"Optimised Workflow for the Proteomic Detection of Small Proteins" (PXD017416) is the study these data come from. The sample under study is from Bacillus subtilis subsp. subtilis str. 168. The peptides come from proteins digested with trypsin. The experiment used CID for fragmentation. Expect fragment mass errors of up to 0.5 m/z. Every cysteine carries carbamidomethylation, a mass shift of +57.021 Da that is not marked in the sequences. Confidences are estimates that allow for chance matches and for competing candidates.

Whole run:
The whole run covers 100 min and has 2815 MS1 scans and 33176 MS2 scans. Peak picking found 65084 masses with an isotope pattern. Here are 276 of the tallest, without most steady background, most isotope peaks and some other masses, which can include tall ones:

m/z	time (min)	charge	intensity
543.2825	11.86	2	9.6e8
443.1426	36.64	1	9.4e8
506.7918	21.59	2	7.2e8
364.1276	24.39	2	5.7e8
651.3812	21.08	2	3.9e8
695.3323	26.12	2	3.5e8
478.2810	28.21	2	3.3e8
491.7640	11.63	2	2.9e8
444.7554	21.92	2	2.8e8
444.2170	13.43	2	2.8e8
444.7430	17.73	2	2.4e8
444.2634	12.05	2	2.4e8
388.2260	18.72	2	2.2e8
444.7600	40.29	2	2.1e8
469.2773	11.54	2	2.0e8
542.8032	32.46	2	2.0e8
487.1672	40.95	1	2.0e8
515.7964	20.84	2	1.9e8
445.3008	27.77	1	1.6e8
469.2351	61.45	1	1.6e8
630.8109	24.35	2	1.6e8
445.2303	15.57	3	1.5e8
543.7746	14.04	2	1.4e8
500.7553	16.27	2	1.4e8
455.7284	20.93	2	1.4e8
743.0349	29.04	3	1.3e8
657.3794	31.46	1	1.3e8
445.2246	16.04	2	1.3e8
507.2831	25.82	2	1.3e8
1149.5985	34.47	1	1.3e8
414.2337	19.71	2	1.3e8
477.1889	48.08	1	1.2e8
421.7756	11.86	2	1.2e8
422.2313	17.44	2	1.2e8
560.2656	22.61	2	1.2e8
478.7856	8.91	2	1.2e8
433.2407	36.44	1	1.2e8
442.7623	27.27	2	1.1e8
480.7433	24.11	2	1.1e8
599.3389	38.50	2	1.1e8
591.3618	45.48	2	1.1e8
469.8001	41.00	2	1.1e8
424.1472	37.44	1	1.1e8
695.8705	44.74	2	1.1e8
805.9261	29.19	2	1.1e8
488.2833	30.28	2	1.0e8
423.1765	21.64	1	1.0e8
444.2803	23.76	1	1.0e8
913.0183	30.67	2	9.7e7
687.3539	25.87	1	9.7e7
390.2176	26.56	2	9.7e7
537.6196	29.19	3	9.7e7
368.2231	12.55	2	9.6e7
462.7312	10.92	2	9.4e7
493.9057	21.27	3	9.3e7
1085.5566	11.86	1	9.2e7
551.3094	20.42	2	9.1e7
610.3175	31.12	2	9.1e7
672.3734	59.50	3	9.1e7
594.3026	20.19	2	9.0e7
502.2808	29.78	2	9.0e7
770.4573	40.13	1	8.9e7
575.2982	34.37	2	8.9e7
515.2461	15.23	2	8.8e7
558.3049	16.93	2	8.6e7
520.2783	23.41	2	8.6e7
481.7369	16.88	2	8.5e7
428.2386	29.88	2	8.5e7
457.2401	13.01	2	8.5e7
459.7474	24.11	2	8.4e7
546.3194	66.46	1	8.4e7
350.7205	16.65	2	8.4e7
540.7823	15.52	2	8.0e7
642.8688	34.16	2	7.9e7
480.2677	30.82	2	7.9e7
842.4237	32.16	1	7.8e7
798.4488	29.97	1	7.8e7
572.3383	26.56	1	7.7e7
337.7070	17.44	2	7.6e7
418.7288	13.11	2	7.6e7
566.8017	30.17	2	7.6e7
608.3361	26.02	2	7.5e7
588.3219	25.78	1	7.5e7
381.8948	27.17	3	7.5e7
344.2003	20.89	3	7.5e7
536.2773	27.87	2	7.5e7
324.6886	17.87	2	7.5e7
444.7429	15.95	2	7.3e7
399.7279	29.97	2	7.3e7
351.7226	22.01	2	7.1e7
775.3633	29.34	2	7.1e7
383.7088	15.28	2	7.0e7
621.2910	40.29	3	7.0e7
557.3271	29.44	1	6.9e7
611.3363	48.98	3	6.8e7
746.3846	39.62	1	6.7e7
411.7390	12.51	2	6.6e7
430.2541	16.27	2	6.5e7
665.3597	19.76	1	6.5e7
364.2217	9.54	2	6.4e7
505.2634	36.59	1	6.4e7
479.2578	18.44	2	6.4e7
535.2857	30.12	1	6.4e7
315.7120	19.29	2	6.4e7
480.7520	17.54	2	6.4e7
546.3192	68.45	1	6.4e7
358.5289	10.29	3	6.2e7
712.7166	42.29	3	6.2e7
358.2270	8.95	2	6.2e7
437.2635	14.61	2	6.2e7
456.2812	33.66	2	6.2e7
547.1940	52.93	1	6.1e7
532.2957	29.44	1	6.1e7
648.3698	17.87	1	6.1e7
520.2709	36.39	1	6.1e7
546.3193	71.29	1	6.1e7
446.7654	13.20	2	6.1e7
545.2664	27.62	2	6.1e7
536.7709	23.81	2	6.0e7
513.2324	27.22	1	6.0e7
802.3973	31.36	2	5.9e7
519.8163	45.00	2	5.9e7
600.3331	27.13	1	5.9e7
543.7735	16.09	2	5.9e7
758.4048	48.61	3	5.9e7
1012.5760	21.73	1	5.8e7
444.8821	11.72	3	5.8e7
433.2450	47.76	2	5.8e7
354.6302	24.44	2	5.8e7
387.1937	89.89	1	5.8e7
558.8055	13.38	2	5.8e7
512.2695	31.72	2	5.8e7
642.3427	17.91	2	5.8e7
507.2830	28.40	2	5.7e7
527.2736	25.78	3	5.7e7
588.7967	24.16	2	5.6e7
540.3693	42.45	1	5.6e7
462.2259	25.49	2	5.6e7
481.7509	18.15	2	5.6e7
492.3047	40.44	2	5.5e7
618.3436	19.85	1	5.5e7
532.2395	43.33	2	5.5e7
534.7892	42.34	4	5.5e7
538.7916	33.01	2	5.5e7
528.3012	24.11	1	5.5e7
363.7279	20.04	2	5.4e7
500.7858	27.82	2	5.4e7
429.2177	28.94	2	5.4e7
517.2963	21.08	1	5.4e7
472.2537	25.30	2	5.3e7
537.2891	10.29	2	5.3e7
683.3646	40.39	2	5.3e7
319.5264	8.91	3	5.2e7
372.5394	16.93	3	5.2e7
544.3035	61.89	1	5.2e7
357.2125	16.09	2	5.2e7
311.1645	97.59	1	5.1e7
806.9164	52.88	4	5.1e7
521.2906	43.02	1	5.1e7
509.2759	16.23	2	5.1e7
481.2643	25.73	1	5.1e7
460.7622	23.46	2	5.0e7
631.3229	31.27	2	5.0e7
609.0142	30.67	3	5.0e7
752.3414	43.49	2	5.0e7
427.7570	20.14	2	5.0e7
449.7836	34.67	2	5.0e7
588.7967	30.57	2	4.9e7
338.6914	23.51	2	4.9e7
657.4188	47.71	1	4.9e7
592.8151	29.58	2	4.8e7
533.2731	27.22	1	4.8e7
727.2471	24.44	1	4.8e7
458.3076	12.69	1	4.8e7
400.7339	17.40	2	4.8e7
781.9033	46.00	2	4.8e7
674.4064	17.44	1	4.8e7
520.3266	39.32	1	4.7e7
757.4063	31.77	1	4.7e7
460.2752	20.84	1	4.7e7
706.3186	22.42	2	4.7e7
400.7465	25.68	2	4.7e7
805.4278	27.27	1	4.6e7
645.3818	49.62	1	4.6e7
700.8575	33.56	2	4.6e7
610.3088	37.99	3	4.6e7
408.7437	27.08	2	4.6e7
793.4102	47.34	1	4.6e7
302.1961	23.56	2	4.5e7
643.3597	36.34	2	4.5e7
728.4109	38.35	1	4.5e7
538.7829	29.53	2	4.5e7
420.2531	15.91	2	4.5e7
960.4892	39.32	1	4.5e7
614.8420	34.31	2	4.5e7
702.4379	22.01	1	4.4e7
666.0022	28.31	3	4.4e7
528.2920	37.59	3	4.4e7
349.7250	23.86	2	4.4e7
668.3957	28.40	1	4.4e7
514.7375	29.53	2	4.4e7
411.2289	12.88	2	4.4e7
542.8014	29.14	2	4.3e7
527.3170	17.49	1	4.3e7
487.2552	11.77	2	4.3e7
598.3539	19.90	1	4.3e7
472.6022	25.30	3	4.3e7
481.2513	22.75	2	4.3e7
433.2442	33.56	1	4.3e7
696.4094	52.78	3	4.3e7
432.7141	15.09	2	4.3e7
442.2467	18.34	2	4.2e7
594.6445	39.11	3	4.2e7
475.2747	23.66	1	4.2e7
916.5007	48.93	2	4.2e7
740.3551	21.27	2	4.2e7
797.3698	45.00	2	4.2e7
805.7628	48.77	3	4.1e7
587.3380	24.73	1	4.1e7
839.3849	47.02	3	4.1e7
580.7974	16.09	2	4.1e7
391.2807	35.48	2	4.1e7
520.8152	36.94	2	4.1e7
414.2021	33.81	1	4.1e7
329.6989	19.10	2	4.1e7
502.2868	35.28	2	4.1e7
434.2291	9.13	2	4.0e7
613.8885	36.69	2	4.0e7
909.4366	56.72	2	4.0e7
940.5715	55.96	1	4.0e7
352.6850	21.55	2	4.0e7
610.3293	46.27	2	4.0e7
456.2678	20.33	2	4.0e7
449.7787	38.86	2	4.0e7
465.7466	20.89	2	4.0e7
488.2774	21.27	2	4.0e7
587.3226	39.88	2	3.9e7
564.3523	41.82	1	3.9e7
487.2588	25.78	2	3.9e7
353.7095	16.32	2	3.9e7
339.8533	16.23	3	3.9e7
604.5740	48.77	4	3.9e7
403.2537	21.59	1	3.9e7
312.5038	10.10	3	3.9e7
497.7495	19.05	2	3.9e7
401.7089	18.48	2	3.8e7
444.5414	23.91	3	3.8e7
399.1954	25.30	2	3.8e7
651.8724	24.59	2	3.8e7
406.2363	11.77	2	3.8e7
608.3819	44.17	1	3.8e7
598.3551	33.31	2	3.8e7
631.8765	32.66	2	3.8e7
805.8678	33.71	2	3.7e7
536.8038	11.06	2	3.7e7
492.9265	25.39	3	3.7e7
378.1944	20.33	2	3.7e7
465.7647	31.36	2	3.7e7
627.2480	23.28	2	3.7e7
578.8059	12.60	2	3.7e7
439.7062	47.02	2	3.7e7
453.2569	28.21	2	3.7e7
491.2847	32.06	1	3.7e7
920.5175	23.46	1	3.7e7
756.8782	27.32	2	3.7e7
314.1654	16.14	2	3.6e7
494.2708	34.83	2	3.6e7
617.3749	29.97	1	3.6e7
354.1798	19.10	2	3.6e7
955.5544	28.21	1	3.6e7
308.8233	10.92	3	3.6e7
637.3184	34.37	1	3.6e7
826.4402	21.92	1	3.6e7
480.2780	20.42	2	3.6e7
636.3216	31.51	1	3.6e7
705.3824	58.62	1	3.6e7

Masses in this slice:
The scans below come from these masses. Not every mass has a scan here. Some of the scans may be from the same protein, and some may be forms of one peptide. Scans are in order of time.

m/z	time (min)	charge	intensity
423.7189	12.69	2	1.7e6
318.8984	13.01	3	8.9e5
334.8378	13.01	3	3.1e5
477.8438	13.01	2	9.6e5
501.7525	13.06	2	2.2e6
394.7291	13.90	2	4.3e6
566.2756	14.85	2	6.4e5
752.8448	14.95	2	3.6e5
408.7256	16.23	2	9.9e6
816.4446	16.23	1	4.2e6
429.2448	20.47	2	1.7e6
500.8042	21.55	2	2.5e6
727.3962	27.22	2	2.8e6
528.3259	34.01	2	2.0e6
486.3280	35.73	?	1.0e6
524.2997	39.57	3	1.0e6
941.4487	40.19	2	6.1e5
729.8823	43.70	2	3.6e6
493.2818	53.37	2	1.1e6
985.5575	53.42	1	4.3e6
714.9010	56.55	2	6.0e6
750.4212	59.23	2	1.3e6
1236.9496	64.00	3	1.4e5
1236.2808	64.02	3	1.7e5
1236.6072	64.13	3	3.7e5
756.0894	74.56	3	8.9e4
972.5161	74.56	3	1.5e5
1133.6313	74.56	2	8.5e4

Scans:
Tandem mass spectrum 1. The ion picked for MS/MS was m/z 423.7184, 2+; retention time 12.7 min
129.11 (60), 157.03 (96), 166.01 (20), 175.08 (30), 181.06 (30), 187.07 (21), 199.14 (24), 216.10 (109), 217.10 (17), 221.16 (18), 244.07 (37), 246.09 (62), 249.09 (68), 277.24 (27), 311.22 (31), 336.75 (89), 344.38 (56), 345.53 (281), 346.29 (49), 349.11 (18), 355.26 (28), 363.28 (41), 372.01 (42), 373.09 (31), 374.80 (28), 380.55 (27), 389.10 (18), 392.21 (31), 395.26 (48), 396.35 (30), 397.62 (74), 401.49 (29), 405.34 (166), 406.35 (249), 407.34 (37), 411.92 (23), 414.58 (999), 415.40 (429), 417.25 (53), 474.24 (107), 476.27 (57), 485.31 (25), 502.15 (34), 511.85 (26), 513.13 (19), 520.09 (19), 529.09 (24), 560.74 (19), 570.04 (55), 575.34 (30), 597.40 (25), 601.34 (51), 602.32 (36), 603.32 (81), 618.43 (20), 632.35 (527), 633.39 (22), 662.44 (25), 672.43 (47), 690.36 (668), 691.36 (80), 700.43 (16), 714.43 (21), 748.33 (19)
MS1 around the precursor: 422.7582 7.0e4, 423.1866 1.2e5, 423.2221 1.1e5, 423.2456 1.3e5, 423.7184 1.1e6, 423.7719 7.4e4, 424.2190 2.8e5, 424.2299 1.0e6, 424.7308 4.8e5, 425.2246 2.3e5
Top hit: GVSEEVAR
How sure: almost certain
Protein: Large ribosomal subunit protein uL16 (rplP, P14577)
Matched peaks: precursor-H2O++ (414.58) | y(6) (690.36) | y(3) or y(6)++ (345.53) | a(3) (216.10) | y(4) (474.24) | b(2) (157.03) | y(6)-H2O++ (336.75) | y(5) (603.32) | y(6) iso1 (691.36) | y(2) (246.09) | a(2) (129.11) | b(6) (601.34) | b(3) (244.07) | b(5) (502.15) | y(1) (175.08) | b(4)-H2O (355.26)

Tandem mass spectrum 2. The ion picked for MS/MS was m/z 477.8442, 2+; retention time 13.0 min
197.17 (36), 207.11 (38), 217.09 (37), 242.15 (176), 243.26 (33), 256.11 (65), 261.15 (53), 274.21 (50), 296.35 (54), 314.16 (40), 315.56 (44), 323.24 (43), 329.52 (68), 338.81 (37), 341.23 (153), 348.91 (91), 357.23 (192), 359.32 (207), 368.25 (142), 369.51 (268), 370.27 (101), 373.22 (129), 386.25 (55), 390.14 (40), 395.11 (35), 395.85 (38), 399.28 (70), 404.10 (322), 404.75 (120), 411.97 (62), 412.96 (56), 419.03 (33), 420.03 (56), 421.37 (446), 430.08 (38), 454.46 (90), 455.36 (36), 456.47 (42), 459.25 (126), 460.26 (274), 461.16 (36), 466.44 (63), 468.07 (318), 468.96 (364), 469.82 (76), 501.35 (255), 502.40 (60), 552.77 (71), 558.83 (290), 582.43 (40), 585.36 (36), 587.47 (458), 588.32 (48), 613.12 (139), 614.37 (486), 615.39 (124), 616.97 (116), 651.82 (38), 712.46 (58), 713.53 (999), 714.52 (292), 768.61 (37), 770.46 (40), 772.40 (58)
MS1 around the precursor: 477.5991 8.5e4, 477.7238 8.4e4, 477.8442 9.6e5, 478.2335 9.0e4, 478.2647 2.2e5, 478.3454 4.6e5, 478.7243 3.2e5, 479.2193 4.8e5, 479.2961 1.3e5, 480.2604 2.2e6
Top hit: IKVIKVVR
How sure: almost certain
Protein: Large ribosomal subunit protein bL12 (rplL, P02394)
Matched peaks: y(6) (713.53) | y(5) (614.37) | y(7)++ (421.37) | precursor-H2O++ (468.96) | y(6) iso1 (714.52) | y(4) (501.35) | y(6)++ (357.23) | b(2) (242.15) | b(3) (341.23) | y(3) (373.22) | y(5) iso1 (615.39) | b(4) (454.46) | y(2)-H2O (256.11) | y(4) iso1 (502.40) | y(2) (274.21) | b(3)-H2O (323.24) | b(5) (582.43) | b(4) iso1 (455.36)

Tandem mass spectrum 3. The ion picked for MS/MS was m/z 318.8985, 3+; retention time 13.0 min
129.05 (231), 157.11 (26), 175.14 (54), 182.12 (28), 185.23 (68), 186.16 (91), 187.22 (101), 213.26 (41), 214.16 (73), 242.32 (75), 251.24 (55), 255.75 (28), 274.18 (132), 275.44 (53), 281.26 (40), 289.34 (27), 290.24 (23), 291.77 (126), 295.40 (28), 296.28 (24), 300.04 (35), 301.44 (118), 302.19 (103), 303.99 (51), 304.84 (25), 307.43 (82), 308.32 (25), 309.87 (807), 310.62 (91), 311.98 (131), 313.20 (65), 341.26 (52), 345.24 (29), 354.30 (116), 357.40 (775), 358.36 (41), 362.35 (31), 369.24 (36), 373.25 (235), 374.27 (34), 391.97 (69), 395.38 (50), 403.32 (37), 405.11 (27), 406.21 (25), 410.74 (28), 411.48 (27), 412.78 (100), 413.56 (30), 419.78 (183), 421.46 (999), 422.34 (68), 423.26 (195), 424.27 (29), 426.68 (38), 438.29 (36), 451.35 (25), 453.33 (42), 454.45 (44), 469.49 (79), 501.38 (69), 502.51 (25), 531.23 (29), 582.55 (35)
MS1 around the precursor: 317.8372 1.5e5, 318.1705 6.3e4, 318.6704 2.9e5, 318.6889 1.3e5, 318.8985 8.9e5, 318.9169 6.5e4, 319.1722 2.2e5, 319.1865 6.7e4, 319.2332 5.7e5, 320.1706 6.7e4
The same neutral mass as scan 2, at another charge and at about the same time. Shared peaks include scan 2's b(4), b(5), y(2), y(3), y(4), y(6)++ and y(7)++.
Top hit: IKVIKVVR
How sure: almost certain
Protein: Large ribosomal subunit protein bL12 (rplL, P02394)
Matched peaks: y(7)++ (421.46) | y(6)++ (357.40) | y(3) (373.25) | y(2) (274.18) | b(5)++ (291.77) | y(3)++ (187.22) | y(4) (501.38) | y(1) (175.14) | b(4) (454.45) | b(5) (582.55) | y(3) iso1 (374.27) | y(4) iso1 (502.51)

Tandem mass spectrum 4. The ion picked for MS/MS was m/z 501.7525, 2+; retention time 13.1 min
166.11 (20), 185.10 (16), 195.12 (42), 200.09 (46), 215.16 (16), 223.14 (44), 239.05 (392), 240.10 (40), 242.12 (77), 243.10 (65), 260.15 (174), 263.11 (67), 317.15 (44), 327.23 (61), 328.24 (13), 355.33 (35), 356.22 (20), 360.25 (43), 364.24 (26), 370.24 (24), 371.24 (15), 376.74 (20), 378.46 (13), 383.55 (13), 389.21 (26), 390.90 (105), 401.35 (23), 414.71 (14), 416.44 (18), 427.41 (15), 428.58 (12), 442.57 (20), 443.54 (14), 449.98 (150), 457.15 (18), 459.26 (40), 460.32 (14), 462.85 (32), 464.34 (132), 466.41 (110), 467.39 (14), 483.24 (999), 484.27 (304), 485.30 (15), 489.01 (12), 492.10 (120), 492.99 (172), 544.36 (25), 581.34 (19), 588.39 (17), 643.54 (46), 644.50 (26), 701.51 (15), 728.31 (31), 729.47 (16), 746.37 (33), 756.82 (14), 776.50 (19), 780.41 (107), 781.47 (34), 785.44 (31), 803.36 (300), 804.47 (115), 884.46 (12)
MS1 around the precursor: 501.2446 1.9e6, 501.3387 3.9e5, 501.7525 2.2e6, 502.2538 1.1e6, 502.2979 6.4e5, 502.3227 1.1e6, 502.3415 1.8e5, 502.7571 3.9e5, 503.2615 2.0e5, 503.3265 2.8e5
Top hit: AKGGTEVHFG
How sure: almost certain
Protein: Large ribosomal subunit protein uL16 (rplP, P14577)
Matched peaks: b(3)-H2O (239.05) | y(8) (803.36) | precursor-H2O++ (492.99) | b(9)++ (464.34) | y(8) iso1 (804.47) | y(9)++ (466.41) | b(8) (780.41) | b(8)++ (390.90) | b(2) (200.09) | y(2) (223.14) | y(3) (360.25) | y(4) (459.26) | b(8) iso1 (781.47) | y(7) (746.37) | y(8)-H2O (785.44) | y(7)-H2O (728.31) | b(6) (544.36) | y(7)-H2O iso1 (729.47) | y(4) iso1 (460.32)

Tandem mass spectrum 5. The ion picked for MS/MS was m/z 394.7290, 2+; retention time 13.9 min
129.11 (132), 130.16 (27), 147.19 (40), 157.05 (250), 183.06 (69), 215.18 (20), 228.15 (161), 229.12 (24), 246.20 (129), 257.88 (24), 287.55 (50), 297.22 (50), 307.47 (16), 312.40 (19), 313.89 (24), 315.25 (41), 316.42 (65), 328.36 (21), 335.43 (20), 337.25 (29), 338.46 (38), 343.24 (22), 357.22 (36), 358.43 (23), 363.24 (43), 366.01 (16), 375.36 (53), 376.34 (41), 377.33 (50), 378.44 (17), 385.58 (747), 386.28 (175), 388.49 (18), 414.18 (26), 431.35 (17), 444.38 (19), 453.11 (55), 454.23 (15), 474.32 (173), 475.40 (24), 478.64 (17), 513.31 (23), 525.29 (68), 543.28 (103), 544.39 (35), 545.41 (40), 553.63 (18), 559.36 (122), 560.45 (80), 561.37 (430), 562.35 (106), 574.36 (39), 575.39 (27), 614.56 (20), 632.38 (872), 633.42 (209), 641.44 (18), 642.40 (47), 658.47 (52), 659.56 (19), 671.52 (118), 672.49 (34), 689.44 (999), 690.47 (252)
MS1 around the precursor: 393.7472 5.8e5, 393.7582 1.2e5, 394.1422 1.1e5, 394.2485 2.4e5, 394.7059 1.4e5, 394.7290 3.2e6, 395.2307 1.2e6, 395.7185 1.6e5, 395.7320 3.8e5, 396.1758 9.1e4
Top hit: VGASVEVK
How sure: almost certain
Protein: Large ribosomal subunit protein bL12 (rplL, P02394)
Matched peaks: y(7) (689.44) | y(6) (632.38) | precursor-H2O++ (385.58) | y(5) (561.37) | y(7) iso1 (690.47) | b(2) (157.05) | y(6) iso1 (633.42) | y(4) (474.32) | b(3) (228.15) | a(2) or y(1)-H2O (129.11) | y(2) (246.20) | y(5) iso1 (562.35) | b(6) (543.28) | b(6)-H2O (525.29) | y(3) (375.36) | b(4)-H2O (297.22) | b(7) (642.40) | b(4) (315.25) | y(1) (147.19) | y(3)-H2O (357.22) | b(5) (414.18) | y(4) iso1 (475.40)

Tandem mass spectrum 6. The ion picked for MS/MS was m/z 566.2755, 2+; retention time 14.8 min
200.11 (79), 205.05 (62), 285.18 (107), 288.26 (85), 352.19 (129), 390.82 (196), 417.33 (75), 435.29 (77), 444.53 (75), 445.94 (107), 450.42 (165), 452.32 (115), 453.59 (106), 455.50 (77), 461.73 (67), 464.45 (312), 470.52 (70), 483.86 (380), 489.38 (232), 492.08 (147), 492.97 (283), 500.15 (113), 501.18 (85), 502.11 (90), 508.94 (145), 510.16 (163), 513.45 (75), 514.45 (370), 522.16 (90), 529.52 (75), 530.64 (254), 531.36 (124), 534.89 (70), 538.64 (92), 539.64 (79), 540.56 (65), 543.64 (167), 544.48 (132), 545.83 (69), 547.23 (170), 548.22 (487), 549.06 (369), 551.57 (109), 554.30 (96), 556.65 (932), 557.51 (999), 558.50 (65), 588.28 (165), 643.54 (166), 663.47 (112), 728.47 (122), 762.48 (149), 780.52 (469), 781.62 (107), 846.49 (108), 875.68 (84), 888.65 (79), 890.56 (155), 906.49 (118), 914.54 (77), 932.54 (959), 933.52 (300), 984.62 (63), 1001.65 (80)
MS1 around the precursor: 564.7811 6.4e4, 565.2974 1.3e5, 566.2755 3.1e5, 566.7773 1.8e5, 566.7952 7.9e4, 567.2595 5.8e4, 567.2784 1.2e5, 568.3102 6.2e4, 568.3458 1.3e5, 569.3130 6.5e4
Relative to scan 4, this peptide measures about 129.05 Da heavier. Recurring here: that scan's b(2), b(8) and b(9)++. Shifted by that mass: scan 4's y(2) to 352.19 (y(3) here), y(3) to 489.38 (y(4) here), y(4) to 588.28 (y(5) here), y(7) to 875.68 (y(8) here), y(8) to 932.54 (y(9) here).
Top hit: AKGGTEVHFGE
How sure: almost certain
Protein: Large ribosomal subunit protein uL16 (rplP, P14577)
Matched peaks: precursor-H2O++ (557.51) | y(9) (932.54) | b(8) (780.52) | b(9)++ (464.45) | y(9) iso1 (933.52) | y(4) (489.38) | b(7) (643.54) | y(5) (588.28) | b(8)-H2O (762.48) | y(3) (352.19) | b(8) iso1 (781.62) | y(8) (875.68) | b(2) (200.11) | y(9)-H2O (914.54) | b(10) (984.62) | y(2) (205.05)

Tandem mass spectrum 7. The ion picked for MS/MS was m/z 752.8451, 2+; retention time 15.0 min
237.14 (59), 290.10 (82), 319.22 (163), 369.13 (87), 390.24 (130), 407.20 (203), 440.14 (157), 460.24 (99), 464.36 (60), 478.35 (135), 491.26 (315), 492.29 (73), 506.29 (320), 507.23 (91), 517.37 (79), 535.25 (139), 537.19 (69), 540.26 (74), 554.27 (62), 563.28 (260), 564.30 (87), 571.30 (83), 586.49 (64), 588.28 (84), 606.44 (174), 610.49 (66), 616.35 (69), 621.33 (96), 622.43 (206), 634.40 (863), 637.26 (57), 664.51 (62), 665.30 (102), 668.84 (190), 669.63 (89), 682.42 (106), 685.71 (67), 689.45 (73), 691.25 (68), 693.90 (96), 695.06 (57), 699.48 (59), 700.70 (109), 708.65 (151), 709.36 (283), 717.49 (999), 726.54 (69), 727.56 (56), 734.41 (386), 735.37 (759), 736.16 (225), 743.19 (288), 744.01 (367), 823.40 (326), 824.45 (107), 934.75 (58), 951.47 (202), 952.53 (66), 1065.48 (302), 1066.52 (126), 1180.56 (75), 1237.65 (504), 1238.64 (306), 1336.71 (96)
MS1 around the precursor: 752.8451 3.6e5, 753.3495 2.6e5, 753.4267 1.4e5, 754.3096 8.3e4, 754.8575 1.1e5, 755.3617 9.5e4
Top hit: APVGDNQNSMTAGSR
How sure: almost certain
Protein: Vegetative catalase (katA, P26901)
Matched peaks: y(14)++ (717.49) | y(12) (1237.65) | precursor-H2O++ (744.01) | y(8) (823.40) | y(5) (491.26) | y(12) iso1 (1238.64) | y(10) (1065.48) | y(7) (709.36) | y(6) (622.43) | y(9) (951.47) | y(13)++ (668.84) | y(3) (319.22) | b(5) (440.14) | y(4) (390.24) | y(10) iso1 (1066.52) | y(8) iso1 (824.45) | b(7) (682.42) | b(7)-NH3 (665.30) | y(13) (1336.71) | y(11) (1180.56) | y(5) iso1 (492.29) | b(6)-NH3 (537.19) | y(7)-H2O (691.25) | y(9) iso1 (952.53) | b(6) (554.27)

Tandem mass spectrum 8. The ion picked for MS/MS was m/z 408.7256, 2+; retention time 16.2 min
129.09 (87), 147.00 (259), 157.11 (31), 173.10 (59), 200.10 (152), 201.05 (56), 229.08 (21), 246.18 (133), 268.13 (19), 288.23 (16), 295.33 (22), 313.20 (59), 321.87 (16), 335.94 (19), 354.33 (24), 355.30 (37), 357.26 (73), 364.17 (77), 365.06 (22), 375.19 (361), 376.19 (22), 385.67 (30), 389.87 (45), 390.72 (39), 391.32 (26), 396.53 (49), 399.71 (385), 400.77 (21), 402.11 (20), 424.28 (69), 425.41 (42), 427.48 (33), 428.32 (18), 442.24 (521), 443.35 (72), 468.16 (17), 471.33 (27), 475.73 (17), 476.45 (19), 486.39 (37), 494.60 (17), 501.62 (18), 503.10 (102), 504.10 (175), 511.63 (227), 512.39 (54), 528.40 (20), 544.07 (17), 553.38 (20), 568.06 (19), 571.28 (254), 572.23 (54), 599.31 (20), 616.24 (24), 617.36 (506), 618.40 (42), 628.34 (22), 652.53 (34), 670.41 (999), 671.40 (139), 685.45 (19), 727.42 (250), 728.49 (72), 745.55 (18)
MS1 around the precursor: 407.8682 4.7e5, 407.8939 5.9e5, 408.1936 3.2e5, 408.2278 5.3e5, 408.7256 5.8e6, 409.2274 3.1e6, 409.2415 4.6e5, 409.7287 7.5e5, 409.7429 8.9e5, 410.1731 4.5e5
Top hit: AKLEEVGA
How sure: almost certain
Protein: Large ribosomal subunit protein bL12 (rplL, P02394)
Matched peaks: b(6) (670.41) | b(4) (442.24) | y(6) (617.36) | precursor-H2O++ (399.71) | y(4) (375.19) | y(2) (147.00) | b(5) (571.28) | b(7) (727.42) | y(5) (504.10) | b(2) (200.10) | b(6) iso1 (671.40) | y(3) (246.18) | y(2)-H2O (129.09) | y(4)-H2O (357.26) | b(4) iso1 (443.35) | b(7) iso1 (728.49) | b(4)-H2O (424.28) | b(3) (313.20) | b(5) iso1 (572.23) | y(6) iso1 (618.40) | b(3)-H2O (295.33) | y(4) iso1 (376.19) | y(6)-H2O (599.31)

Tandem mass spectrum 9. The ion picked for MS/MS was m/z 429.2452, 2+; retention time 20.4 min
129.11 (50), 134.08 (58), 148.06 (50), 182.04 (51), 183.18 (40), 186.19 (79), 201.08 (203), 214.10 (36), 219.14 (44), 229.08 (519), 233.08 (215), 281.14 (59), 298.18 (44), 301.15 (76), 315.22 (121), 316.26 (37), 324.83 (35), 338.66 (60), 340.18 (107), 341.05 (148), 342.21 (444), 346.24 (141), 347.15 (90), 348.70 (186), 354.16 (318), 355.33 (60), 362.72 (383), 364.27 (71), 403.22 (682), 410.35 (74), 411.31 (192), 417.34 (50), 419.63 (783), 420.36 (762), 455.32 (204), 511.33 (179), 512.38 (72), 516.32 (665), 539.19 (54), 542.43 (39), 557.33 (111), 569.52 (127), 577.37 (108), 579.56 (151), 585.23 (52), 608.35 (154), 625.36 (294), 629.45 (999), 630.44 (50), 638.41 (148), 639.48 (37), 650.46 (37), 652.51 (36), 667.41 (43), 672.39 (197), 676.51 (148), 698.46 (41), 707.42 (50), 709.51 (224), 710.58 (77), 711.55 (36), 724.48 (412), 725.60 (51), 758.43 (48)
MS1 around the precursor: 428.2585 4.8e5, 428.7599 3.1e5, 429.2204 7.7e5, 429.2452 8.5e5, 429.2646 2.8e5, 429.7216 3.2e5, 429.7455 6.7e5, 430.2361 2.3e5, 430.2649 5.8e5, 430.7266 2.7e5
Top hit: VEIIGGNR
How sure: almost certain
Protein: UDP-N-acetylenolpyruvoylglucosamine reductase (murB, P18579)
Matched peaks: y(6) (629.45) | precursor-H2O++ (420.36) | y(4) (403.22) | y(5) (516.32) | b(2) (229.08) | b(3) (342.21) | b(4) (455.32) | a(2) (201.08) | y(3) (346.24) | y(6)++ (315.22) | y(6) iso1 (630.44) | y(7) (758.43)

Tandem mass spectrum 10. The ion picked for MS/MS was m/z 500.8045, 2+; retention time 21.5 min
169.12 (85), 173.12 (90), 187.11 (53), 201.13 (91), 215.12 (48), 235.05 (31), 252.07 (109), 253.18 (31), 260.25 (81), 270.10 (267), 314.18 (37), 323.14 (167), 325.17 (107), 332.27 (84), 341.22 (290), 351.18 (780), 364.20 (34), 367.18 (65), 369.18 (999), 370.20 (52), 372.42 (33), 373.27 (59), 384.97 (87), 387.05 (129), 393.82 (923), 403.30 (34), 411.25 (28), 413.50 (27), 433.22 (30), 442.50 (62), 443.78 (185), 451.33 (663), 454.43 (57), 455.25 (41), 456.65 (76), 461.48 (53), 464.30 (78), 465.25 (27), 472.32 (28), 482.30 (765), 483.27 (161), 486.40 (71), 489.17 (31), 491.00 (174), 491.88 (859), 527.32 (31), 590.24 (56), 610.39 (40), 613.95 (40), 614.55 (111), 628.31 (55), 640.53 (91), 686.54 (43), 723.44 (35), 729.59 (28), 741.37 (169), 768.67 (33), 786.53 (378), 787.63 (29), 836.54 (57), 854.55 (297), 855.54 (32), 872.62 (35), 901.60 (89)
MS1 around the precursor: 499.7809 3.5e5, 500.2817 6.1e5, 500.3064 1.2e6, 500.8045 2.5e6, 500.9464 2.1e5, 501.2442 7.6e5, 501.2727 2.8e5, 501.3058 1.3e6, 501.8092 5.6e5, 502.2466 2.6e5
Top hit: VDGDKIILK
How sure: almost certain
Protein: Putative transition state regulator Abh (abh, P39758)
Matched peaks: b(4)-H2O (369.18) | y(7)++ (393.82) | precursor-H2O++ (491.88) | y(8)++ (451.33) | y(7) (786.53) | b(8) (854.55) | b(7) (741.37) | b(4) (387.05) | y(5) (614.55) | y(8) (901.60) | y(7)-H2O++ (384.97) | y(2) (260.25) | y(4) (486.40) | y(3) (373.27) | b(8)-H2O (836.54) | b(6) (628.31) | a(2) (187.11) | b(4)-H2O iso1 (370.20) | b(2) (215.12) | b(6)-H2O (610.39) | b(7)-H2O (723.44) | b(8) iso1 (855.54) | y(7) iso1 (787.63) | y(6) (729.59)

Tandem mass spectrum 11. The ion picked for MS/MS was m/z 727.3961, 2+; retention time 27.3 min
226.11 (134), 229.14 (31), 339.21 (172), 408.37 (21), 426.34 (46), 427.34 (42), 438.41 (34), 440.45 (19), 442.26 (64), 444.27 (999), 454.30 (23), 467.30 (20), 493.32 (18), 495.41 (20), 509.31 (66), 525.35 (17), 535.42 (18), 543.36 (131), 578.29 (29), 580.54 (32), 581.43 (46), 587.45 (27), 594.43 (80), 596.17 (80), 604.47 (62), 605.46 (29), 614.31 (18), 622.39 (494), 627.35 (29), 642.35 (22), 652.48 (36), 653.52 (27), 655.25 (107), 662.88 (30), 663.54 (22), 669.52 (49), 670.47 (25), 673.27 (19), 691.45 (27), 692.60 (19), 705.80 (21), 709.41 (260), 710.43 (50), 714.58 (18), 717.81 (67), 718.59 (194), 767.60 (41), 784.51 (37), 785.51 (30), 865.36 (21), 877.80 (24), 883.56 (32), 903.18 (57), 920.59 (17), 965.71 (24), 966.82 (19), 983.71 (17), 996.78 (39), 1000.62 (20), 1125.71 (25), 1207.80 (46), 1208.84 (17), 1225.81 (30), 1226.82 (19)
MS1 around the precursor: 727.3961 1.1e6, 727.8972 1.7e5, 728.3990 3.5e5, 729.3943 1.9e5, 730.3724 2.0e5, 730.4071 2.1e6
Top hit: EAKELVDNTPKPL
How sure: almost certain
Protein: Large ribosomal subunit protein bL12 (rplL, P02394)
Matched peaks: precursor-H2O++ (718.59) | y(3)-H2O (339.21) | a(5) (543.36) | y(6) (669.52) | b(11)-H2O (1207.80) | y(9) (996.78) | y(7) (784.51) | y(8) (883.56) | y(2) (229.14) | b(11) (1225.81) | y(10) (1125.71) | y(4) (454.30) | b(9) (1000.62) | b(11) iso1 (1226.82)

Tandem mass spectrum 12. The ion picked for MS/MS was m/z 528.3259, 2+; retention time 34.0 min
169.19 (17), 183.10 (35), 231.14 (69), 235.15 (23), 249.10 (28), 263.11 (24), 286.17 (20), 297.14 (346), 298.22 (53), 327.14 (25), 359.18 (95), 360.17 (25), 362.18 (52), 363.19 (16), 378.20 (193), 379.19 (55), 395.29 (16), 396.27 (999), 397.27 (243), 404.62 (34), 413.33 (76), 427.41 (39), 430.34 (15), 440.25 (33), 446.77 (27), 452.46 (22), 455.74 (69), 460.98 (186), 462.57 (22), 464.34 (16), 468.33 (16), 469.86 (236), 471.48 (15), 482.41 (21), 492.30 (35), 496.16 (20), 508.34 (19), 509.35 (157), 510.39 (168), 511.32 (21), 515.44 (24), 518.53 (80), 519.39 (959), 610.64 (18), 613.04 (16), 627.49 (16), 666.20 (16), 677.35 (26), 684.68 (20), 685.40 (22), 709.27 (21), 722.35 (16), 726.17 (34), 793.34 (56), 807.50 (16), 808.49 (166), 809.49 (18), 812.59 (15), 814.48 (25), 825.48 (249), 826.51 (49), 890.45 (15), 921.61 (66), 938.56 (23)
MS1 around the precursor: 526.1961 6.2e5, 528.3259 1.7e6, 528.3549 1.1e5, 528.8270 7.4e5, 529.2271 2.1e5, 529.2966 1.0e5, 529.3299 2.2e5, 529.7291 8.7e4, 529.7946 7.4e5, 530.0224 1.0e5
Top hit: none found

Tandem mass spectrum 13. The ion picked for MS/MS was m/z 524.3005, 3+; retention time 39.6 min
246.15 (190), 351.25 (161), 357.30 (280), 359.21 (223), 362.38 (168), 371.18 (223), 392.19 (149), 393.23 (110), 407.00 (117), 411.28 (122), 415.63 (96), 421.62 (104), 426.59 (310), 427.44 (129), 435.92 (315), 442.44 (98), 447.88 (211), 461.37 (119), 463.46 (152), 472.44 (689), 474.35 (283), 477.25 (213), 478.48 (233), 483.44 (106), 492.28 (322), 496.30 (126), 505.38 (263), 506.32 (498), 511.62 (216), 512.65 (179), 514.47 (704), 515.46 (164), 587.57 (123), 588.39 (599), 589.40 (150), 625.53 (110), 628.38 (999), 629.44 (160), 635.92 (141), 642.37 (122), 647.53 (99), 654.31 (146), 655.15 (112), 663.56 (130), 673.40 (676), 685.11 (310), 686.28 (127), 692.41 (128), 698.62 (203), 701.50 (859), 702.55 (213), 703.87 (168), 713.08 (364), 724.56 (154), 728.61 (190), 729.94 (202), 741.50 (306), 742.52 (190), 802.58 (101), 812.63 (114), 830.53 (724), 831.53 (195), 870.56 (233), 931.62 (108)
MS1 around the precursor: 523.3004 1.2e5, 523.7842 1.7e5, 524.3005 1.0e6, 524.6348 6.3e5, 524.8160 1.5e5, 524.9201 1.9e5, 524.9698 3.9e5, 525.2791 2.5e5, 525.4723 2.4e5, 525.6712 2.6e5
Top hit: VKEATVLELNDLVK
How sure: highly likely
Protein: Large ribosomal subunit protein bL12 (rplL, P02394)
Matched peaks: b(6) (628.38) | y(6) (701.50) | y(7) (830.53) | y(8)++ (472.44) | y(5) (588.39) | b(13)++ (713.08) | b(9)++ (492.28) | b(8)++ (435.92) | b(7) (741.50) | y(4) (474.35) | b(3) (357.30) | b(8) (870.56) | y(3) (359.21) | y(6) iso1 (702.55) | y(7) iso1 (831.53) | b(7) iso1 (742.52) | y(2) (246.15) | b(7)-H2O++ (362.38) | b(6) iso1 (629.44) | y(5) iso1 (589.40) | b(12)++ or y(12)-H2O++ (663.56) | b(4)-NH3 (411.28) | b(9)-H2O++ (483.44)

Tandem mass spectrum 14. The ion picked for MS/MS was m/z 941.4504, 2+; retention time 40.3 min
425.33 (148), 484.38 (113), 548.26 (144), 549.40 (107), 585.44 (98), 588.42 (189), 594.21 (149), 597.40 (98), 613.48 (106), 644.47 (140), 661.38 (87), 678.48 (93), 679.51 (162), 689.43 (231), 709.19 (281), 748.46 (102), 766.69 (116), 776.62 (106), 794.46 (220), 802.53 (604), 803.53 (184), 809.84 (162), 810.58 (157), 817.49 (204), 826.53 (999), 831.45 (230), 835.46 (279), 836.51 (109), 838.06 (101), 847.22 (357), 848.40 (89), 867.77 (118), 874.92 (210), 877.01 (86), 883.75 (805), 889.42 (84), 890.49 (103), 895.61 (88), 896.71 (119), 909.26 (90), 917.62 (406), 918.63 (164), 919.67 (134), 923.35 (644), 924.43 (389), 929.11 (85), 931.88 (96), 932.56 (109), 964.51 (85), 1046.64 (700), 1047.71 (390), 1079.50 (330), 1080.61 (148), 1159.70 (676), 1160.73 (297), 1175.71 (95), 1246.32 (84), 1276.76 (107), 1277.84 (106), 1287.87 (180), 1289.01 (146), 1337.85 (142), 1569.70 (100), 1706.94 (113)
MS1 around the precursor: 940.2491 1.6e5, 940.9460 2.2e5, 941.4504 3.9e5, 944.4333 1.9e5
Top hit: unassigned

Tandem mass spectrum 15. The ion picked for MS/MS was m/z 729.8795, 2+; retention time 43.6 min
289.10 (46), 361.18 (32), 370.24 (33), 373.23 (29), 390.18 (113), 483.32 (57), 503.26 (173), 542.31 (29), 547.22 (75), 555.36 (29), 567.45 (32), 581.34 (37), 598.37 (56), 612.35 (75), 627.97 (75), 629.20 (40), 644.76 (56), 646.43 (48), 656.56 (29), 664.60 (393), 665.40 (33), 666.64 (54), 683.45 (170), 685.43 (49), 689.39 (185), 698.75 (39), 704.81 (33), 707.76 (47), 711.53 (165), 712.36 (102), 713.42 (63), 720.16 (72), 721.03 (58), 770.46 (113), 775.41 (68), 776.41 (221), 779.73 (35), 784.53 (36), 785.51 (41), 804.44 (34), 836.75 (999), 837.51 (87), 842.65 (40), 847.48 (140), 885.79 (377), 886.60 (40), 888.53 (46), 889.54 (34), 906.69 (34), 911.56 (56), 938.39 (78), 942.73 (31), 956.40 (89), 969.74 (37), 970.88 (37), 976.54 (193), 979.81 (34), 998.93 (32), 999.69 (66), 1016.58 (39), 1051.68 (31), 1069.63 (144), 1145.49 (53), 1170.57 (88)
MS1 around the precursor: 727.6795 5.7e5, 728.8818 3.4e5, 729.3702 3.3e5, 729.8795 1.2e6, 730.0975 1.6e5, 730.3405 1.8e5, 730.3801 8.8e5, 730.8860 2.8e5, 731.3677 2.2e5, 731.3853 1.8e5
Top hit: GIQALEASWITNR
How sure: highly likely
Protein: Large ribosomal subunit protein uL16 (rplP, P14577)
Matched peaks: y(6) (776.41) | y(8) (976.54) | y(5) (689.39) | y(4) (503.26) | b(7) (683.45) | b(10) (1069.63) | y(7) (847.48) | y(3) (390.18) | b(8) (770.46) | b(9) (956.40) | b(11) (1170.57) | b(9)-H2O (938.39) | b(6) (612.35) | b(5) (483.32) | y(2) (289.10) | b(4) (370.24) | y(3)-NH3 (373.23)

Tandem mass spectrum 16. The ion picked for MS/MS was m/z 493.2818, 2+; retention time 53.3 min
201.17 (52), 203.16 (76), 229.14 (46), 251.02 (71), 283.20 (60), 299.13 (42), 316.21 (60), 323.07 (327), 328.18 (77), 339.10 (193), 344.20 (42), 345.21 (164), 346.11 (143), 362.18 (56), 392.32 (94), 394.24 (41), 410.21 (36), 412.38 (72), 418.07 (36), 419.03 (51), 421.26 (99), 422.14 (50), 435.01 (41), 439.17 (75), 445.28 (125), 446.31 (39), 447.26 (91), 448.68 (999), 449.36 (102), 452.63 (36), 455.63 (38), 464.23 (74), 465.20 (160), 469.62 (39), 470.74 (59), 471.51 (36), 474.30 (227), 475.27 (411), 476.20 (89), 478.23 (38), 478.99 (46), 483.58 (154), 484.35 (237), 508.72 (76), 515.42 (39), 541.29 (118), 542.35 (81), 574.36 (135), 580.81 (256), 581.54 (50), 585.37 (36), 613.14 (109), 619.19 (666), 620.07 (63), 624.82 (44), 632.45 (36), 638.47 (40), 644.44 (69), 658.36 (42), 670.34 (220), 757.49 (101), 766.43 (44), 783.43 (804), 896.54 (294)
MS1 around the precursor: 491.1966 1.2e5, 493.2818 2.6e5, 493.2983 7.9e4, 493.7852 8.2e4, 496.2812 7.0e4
Top hit: ALNIEEIIA
How sure: almost certain
Protein: Large ribosomal subunit protein bL12 (rplL, P02394)
Matched peaks: b(7) (783.43) | b(8) (896.54) | precursor-H2O++ (484.35) | b(6) (670.34) | y(5) (574.36) | y(4) (445.28) | b(5) (541.29) | y(2) (203.16) | b(4) (412.38) | y(3) (316.21) | b(7)-NH3 (766.43) | b(3) (299.13) | b(4)-H2O (394.24) | y(4) iso1 (446.31)

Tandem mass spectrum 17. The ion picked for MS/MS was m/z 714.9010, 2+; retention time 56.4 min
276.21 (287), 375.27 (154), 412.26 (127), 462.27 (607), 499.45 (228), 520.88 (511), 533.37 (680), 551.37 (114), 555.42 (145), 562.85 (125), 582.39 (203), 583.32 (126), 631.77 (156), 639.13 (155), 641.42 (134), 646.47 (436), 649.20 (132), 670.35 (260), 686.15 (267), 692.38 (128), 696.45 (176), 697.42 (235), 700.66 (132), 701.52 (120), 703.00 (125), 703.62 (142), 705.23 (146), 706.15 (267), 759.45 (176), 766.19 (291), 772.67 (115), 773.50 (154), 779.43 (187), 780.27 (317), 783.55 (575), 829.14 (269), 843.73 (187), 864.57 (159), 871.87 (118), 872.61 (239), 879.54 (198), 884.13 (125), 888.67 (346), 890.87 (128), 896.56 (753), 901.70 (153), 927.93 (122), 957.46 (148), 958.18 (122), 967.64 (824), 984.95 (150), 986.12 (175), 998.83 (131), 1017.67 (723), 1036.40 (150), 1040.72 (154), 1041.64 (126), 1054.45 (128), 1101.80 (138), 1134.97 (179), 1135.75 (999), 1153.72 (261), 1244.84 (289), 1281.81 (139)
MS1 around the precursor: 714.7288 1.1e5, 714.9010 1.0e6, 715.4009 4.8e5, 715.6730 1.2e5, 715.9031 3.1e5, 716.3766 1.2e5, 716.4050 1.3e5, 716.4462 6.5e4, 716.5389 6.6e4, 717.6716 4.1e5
Relative to scan 16, the neutral mass is about 443.24 Da heavier. Recurring here: scan 16's b(4), b(6), b(7) and b(8). Moved by the same mass: that scan's y(2) to 646.47 (y(6) here), y(3) to 759.45 (y(7) here), y(4) to 888.67 (y(8) here), y(5) to 1017.67 (y(9) here).
Top hit: ALNIEEIIASVKE
How sure: almost certain
Protein: Large ribosomal subunit protein bL12 (rplL, P02394)
Matched peaks: b(11)-H2O (1135.75) | b(9) (967.64) | b(8) (896.56) | y(9) (1017.67) | y(5) (533.37) | y(4) (462.27) | b(7) (783.55) | y(6) (646.47) | y(8) (888.67) | y(11) (1244.84) | y(2) (276.21) | precursor-H2O++ (706.15) | b(11) (1153.72) | b(6) (670.35) | b(8)-NH3 (879.54) | y(7) (759.45) | y(3) (375.27) | b(12) (1281.81) | b(4) (412.26)

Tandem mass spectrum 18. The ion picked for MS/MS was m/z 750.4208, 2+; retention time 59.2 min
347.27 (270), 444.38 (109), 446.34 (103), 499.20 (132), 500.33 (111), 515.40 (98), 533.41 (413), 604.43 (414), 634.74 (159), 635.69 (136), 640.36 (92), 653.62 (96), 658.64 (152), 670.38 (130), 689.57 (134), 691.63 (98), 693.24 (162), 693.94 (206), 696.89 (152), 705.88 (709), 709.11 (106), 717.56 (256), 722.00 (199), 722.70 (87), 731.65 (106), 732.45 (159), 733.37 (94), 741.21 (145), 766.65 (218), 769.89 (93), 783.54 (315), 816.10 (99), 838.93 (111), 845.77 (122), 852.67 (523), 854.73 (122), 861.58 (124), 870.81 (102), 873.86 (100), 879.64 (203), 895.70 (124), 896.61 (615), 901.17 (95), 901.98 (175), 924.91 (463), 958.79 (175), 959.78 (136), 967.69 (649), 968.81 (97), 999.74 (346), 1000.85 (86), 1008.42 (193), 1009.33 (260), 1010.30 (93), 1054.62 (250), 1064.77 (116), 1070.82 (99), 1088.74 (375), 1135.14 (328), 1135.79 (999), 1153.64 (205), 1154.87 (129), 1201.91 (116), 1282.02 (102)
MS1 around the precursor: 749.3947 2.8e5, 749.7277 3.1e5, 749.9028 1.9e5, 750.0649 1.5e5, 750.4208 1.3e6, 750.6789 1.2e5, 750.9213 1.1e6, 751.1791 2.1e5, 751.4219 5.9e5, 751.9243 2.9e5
Against scan 17, the neutral mass is about 71.04 Da heavier. The peaks in common include that scan's b(6), b(7), b(8), b(9) and b(11). Shifted by that mass: that scan's y(2) to 347.27 (y(3) here), y(3) to 446.34 (y(4) here), y(4) to 533.41 (y(5) here), y(5) to 604.43 (y(6) here), y(6) to 717.56 (y(7) here).
Top hit: ALNIEEIIASVKEA
How sure: almost certain
Protein: Large ribosomal subunit protein bL12 (rplL, P02394)
Matched peaks: b(11)-H2O (1135.79) | b(9) (967.69) | b(8) (896.61) | y(6) (604.43) | y(5) (533.41) | y(10) (1088.74) | b(7) (783.54) | y(3) (347.27) | y(7) (717.56) | b(10) (1054.62) | b(11) (1153.64) | b(8)-NH3 (879.64) | y(12)++ (658.64) | b(6) (670.38) | y(11) (1201.91) | y(4) (446.34) | y(5)-H2O (515.40) | b(9) iso1 (968.81)

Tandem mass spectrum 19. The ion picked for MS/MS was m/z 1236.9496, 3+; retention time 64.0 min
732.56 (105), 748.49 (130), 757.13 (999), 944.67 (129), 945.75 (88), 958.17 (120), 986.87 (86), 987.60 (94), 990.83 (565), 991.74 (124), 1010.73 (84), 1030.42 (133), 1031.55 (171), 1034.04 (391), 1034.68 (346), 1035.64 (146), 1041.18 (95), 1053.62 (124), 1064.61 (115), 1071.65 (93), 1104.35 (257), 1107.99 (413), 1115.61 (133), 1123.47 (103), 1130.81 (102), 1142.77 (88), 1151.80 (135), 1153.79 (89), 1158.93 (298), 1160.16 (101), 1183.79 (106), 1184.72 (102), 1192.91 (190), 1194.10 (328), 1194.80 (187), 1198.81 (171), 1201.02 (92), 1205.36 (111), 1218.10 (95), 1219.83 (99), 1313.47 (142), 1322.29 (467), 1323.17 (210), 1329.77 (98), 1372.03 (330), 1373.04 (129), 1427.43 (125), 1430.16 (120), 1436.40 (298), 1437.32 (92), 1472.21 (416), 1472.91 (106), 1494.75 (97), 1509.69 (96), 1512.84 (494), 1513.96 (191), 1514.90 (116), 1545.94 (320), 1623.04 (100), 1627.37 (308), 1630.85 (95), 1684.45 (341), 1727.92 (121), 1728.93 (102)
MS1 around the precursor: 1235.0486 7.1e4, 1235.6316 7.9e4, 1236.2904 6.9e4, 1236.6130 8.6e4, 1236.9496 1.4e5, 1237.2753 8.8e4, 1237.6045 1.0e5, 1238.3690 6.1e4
Top hit: NPENYFAEVEQATFSPGTLVPGIDVSPDKMLQGR at M+2
How sure: more likely than not
Could also be: NPENYFAEVEQ(deam)ATFSPGTLVPGIDVSPDKMLQGR at M+1 [less likely]
Protein: Vegetative catalase (katA, P26901)
Matched peaks for the first candidate: y(14)++ (757.13) | y(19)++ (990.83) | y(14) (1512.84) | y(25)++ (1322.29) | y(28)++ (1472.21) | y(21)++ (1107.99) | y(20)++ (1034.04) | y(26)++ (1372.03) | y(23)++ (1194.10) | y(27)++ (1436.40) | y(14) iso1 (1513.96) | y(9) (1031.55) | y(8) (944.67) | b(15) (1727.92) | y(27)+++ (958.17) | b(9) (1064.61) | y(6) (732.56) | b(15) iso1 (1728.93) | b(25)-H2O++ (1329.77) | y(14)-H2O (1494.75) | y(8) iso1 (945.75)

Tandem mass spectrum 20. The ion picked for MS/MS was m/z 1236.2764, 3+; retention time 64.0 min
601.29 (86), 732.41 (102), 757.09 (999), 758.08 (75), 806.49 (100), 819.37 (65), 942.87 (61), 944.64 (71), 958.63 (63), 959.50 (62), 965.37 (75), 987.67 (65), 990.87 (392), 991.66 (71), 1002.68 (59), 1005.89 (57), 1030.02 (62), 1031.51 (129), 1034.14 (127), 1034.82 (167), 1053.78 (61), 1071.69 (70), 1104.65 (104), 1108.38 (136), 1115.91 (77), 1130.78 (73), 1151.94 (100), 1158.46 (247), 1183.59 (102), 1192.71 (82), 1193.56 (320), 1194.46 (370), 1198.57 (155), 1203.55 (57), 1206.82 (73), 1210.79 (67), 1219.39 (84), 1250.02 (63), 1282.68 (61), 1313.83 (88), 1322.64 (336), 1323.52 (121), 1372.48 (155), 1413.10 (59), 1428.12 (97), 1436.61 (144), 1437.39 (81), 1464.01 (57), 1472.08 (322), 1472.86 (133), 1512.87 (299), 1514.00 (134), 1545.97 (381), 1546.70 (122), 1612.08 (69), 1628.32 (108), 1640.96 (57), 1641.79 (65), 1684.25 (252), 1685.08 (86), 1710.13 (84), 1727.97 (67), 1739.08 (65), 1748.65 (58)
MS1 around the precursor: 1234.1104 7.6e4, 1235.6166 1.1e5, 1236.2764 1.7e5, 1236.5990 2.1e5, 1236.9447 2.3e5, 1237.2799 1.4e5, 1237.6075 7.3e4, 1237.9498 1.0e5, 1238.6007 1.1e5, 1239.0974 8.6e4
Top hit: NPENYFAEVEQATFSPGTLVPGIDVSPDKMLQGR
How sure: highly likely
Protein: Vegetative catalase (katA, P26901)
Matched peaks: y(14)++ (757.09) | y(19)++ (990.87) | y(25)++ (1322.64) | y(28)++ (1472.08) | b(10) or y(23)++ (1193.56) | y(14) (1512.87) | y(31)++ (1684.25) | y(22)++ (1158.46) | y(33)+++ (1198.57) | y(27)++ (1436.61) | y(14) iso1 (1514.00) | y(9) (1031.51) | y(20)++ (1034.14) | y(6) (732.41) | y(15)++ (806.49) | b(5)-NH3 (601.29) | b(8) (965.37) | y(10) (1130.78) | y(8) (944.64) | b(15) (1727.97) | b(14) iso1 (1641.79) | b(7)-NH3 (819.37) | y(32)++ (1748.65) | b(14) (1640.96)

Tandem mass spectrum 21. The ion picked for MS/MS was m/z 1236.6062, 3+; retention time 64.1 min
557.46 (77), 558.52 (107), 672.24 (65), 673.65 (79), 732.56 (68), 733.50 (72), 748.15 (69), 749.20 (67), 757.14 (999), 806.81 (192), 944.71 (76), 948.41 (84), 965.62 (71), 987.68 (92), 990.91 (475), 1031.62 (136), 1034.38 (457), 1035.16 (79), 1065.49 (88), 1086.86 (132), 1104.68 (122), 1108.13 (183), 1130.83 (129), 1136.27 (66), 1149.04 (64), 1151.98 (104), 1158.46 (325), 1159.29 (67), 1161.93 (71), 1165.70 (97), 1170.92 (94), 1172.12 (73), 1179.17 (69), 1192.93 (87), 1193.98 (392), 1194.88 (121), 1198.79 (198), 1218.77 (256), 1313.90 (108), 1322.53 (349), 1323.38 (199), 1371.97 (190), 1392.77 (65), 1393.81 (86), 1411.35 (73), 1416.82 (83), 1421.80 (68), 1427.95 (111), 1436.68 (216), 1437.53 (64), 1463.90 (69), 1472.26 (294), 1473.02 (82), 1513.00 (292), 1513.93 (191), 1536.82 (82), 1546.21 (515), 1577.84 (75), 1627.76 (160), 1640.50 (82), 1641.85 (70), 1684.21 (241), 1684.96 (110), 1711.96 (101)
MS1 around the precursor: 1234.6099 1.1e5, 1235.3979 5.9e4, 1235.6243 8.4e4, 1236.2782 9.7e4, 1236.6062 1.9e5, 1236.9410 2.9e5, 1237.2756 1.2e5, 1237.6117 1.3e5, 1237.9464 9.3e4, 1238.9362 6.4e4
Top hit: not identified

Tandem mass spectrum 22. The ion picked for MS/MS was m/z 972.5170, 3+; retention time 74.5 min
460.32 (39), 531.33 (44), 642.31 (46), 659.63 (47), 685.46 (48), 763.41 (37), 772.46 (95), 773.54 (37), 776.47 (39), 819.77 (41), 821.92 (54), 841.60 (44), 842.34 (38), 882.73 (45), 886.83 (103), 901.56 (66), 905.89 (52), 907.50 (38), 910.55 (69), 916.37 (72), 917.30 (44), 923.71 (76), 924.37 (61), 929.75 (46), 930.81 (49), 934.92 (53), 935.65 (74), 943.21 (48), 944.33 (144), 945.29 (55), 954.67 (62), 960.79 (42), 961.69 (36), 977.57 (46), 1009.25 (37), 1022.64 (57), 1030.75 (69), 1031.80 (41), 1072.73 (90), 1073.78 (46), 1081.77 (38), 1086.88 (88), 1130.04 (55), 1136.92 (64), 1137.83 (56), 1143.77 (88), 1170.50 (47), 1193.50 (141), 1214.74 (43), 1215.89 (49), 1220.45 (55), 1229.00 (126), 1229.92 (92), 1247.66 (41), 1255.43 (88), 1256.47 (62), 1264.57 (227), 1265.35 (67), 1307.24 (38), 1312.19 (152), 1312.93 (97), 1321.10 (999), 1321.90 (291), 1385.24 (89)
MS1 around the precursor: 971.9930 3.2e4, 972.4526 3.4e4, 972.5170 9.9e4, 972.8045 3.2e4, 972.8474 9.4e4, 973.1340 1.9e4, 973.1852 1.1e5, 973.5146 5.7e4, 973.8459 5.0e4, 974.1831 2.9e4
Top hit: EYGN(deam)GKITLSPEGAQLLLEEIQAALKE
How sure: highly likely
Protein: Putative transition state regulator Abh (abh, P39758)
Matched peaks: b(25)++ (1321.10) | b(24)++ (1264.57) | b(22)++ (1193.50) | b(23)++ (1229.00) | b(17)++ (886.83) | y(7) (772.46) | b(20)++ (1072.73) | y(10) (1143.77) | b(24)-H2O++ (1255.43) | y(9) (1030.75) | y(8) (901.56) | y(6) (659.63) | b(9) (977.57) | y(5) (531.33) | y(9) iso1 (1031.80) | y(4) (460.32) | y(7) iso1 (773.54) | b(7) (763.41)

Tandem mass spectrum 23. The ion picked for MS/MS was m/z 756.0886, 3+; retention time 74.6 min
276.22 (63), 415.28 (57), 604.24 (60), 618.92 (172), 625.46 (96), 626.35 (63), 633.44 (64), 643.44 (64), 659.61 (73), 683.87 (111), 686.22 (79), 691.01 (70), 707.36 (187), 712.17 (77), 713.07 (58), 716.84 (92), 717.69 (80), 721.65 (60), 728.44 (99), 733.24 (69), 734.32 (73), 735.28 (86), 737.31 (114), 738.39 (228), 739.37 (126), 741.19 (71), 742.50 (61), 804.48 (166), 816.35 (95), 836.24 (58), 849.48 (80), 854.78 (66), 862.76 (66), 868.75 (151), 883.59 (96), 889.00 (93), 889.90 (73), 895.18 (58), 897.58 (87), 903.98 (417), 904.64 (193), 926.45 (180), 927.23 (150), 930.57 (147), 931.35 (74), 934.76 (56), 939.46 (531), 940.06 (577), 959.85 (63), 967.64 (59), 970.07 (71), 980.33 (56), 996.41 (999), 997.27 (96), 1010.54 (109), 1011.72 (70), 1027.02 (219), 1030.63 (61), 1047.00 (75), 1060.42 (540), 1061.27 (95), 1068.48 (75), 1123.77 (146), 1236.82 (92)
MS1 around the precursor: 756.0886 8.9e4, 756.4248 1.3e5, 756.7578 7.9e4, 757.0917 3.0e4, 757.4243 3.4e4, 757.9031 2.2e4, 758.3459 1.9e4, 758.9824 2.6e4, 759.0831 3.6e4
Relative to scan 22, the neutral mass is about 649.29 Da lighter. Recurring here: scan 22's y(9). Moved by the same mass, divided by the ion's charge: that scan's b(22)++ to 868.75 (b(16)++ here), b(23)++ to 903.98 (b(17)++ here), b(24)++ to 939.46 (b(18)++ here), b(25)++ to 996.41 (b(19)++ here).
Top hit: ITLSPEGAQLLLEEIQAALKE
How sure: almost certain
Protein: Putative transition state regulator Abh (abh, P39758)
Matched peaks: b(19)++ (996.41) | b(20)++ (1060.42) | b(18)++ (939.46) | b(17)++ (903.98) | y(19)++ (1027.02) | y(17)++ (926.45) | b(12)++ (618.92) | b(15)++ or y(15)-H2O++ (804.48) | b(16)++ (868.75) | b(18)-H2O++ (930.57) | b(11) (1123.77) | b(13)++ (683.87) | b(10) (1010.54) | y(8)-H2O (883.59) | b(12) (1236.82) | b(9) (897.58) | y(18)++ (970.07) | b(10) iso1 (1011.72) | y(2) (276.22) | y(9) (1030.63) | b(17)-H2O++ (895.18) | b(4) (415.28)

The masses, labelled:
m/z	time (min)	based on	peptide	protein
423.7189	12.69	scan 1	GVSEEVAR	rplP
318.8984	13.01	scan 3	IKVIKVVR	rplL
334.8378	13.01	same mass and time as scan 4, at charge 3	AKGGTEVHFG	rplP
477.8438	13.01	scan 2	IKVIKVVR	rplL
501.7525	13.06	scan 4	AKGGTEVHFG	rplP
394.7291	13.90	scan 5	VGASVEVK	rplL
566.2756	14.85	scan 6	AKGGTEVHFGE	rplP
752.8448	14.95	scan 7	APVGDNQNSMTAGSR	katA
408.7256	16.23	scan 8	AKLEEVGA	rplL
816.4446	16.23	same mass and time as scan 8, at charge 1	AKLEEVGA	rplL
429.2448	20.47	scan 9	VEIIGGNR	murB
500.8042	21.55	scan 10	VDGDKIILK	abh
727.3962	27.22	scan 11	EAKELVDNTPKPL	rplL
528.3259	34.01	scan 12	unknown	-
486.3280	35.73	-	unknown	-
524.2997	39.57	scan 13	VKEATVLELNDLVK	rplL
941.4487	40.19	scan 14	unknown	-
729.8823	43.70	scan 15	GIQALEASWITNR	rplP
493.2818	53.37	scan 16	ALNIEEIIA	rplL
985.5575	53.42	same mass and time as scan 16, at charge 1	ALNIEEIIA	rplL
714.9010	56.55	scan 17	ALNIEEIIASVKE	rplL
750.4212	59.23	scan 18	ALNIEEIIASVKEA	rplL
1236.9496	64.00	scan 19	NPENYFAEVEQATFSPGTLVPGIDVSPDKMLQGR at M+2 (uncertain)	katA
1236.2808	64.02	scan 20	NPENYFAEVEQATFSPGTLVPGIDVSPDKMLQGR	katA
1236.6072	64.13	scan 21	unknown	-
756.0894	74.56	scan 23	ITLSPEGAQLLLEEIQAALKE	abh
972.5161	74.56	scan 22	EYGN(deam)GKITLSPEGAQLLLEEIQAALKE	abh
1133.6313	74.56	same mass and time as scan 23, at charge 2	ITLSPEGAQLLLEEIQAALKE	abh

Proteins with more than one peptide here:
- Scans 1, 4, 6 and 15: 4 peptides of Large ribosomal subunit protein uL16 (rplP, P14577). These scans cover residues 21-31, 33-45 and 108-115 of its 144 residues.
- Scans 2, 3, 5, 8, 11, 13, 16, 17 and 18: 8 peptides of Large ribosomal subunit protein bL12 (rplL, P02394). These scans cover residues 2-25, 69-76, 85-97 and 111-123 of its 123 residues.
- Scans 7, 19 and 20: 2 peptides of Vegetative catalase (katA, P26901). These scans cover residues 12-26 and 300-333 of its 483 residues.
- Scans 10, 22 and 23: 3 peptides of Putative transition state regulator Abh (abh, P39758). These scans cover residues 38-46 and 66-92 of its 92 residues.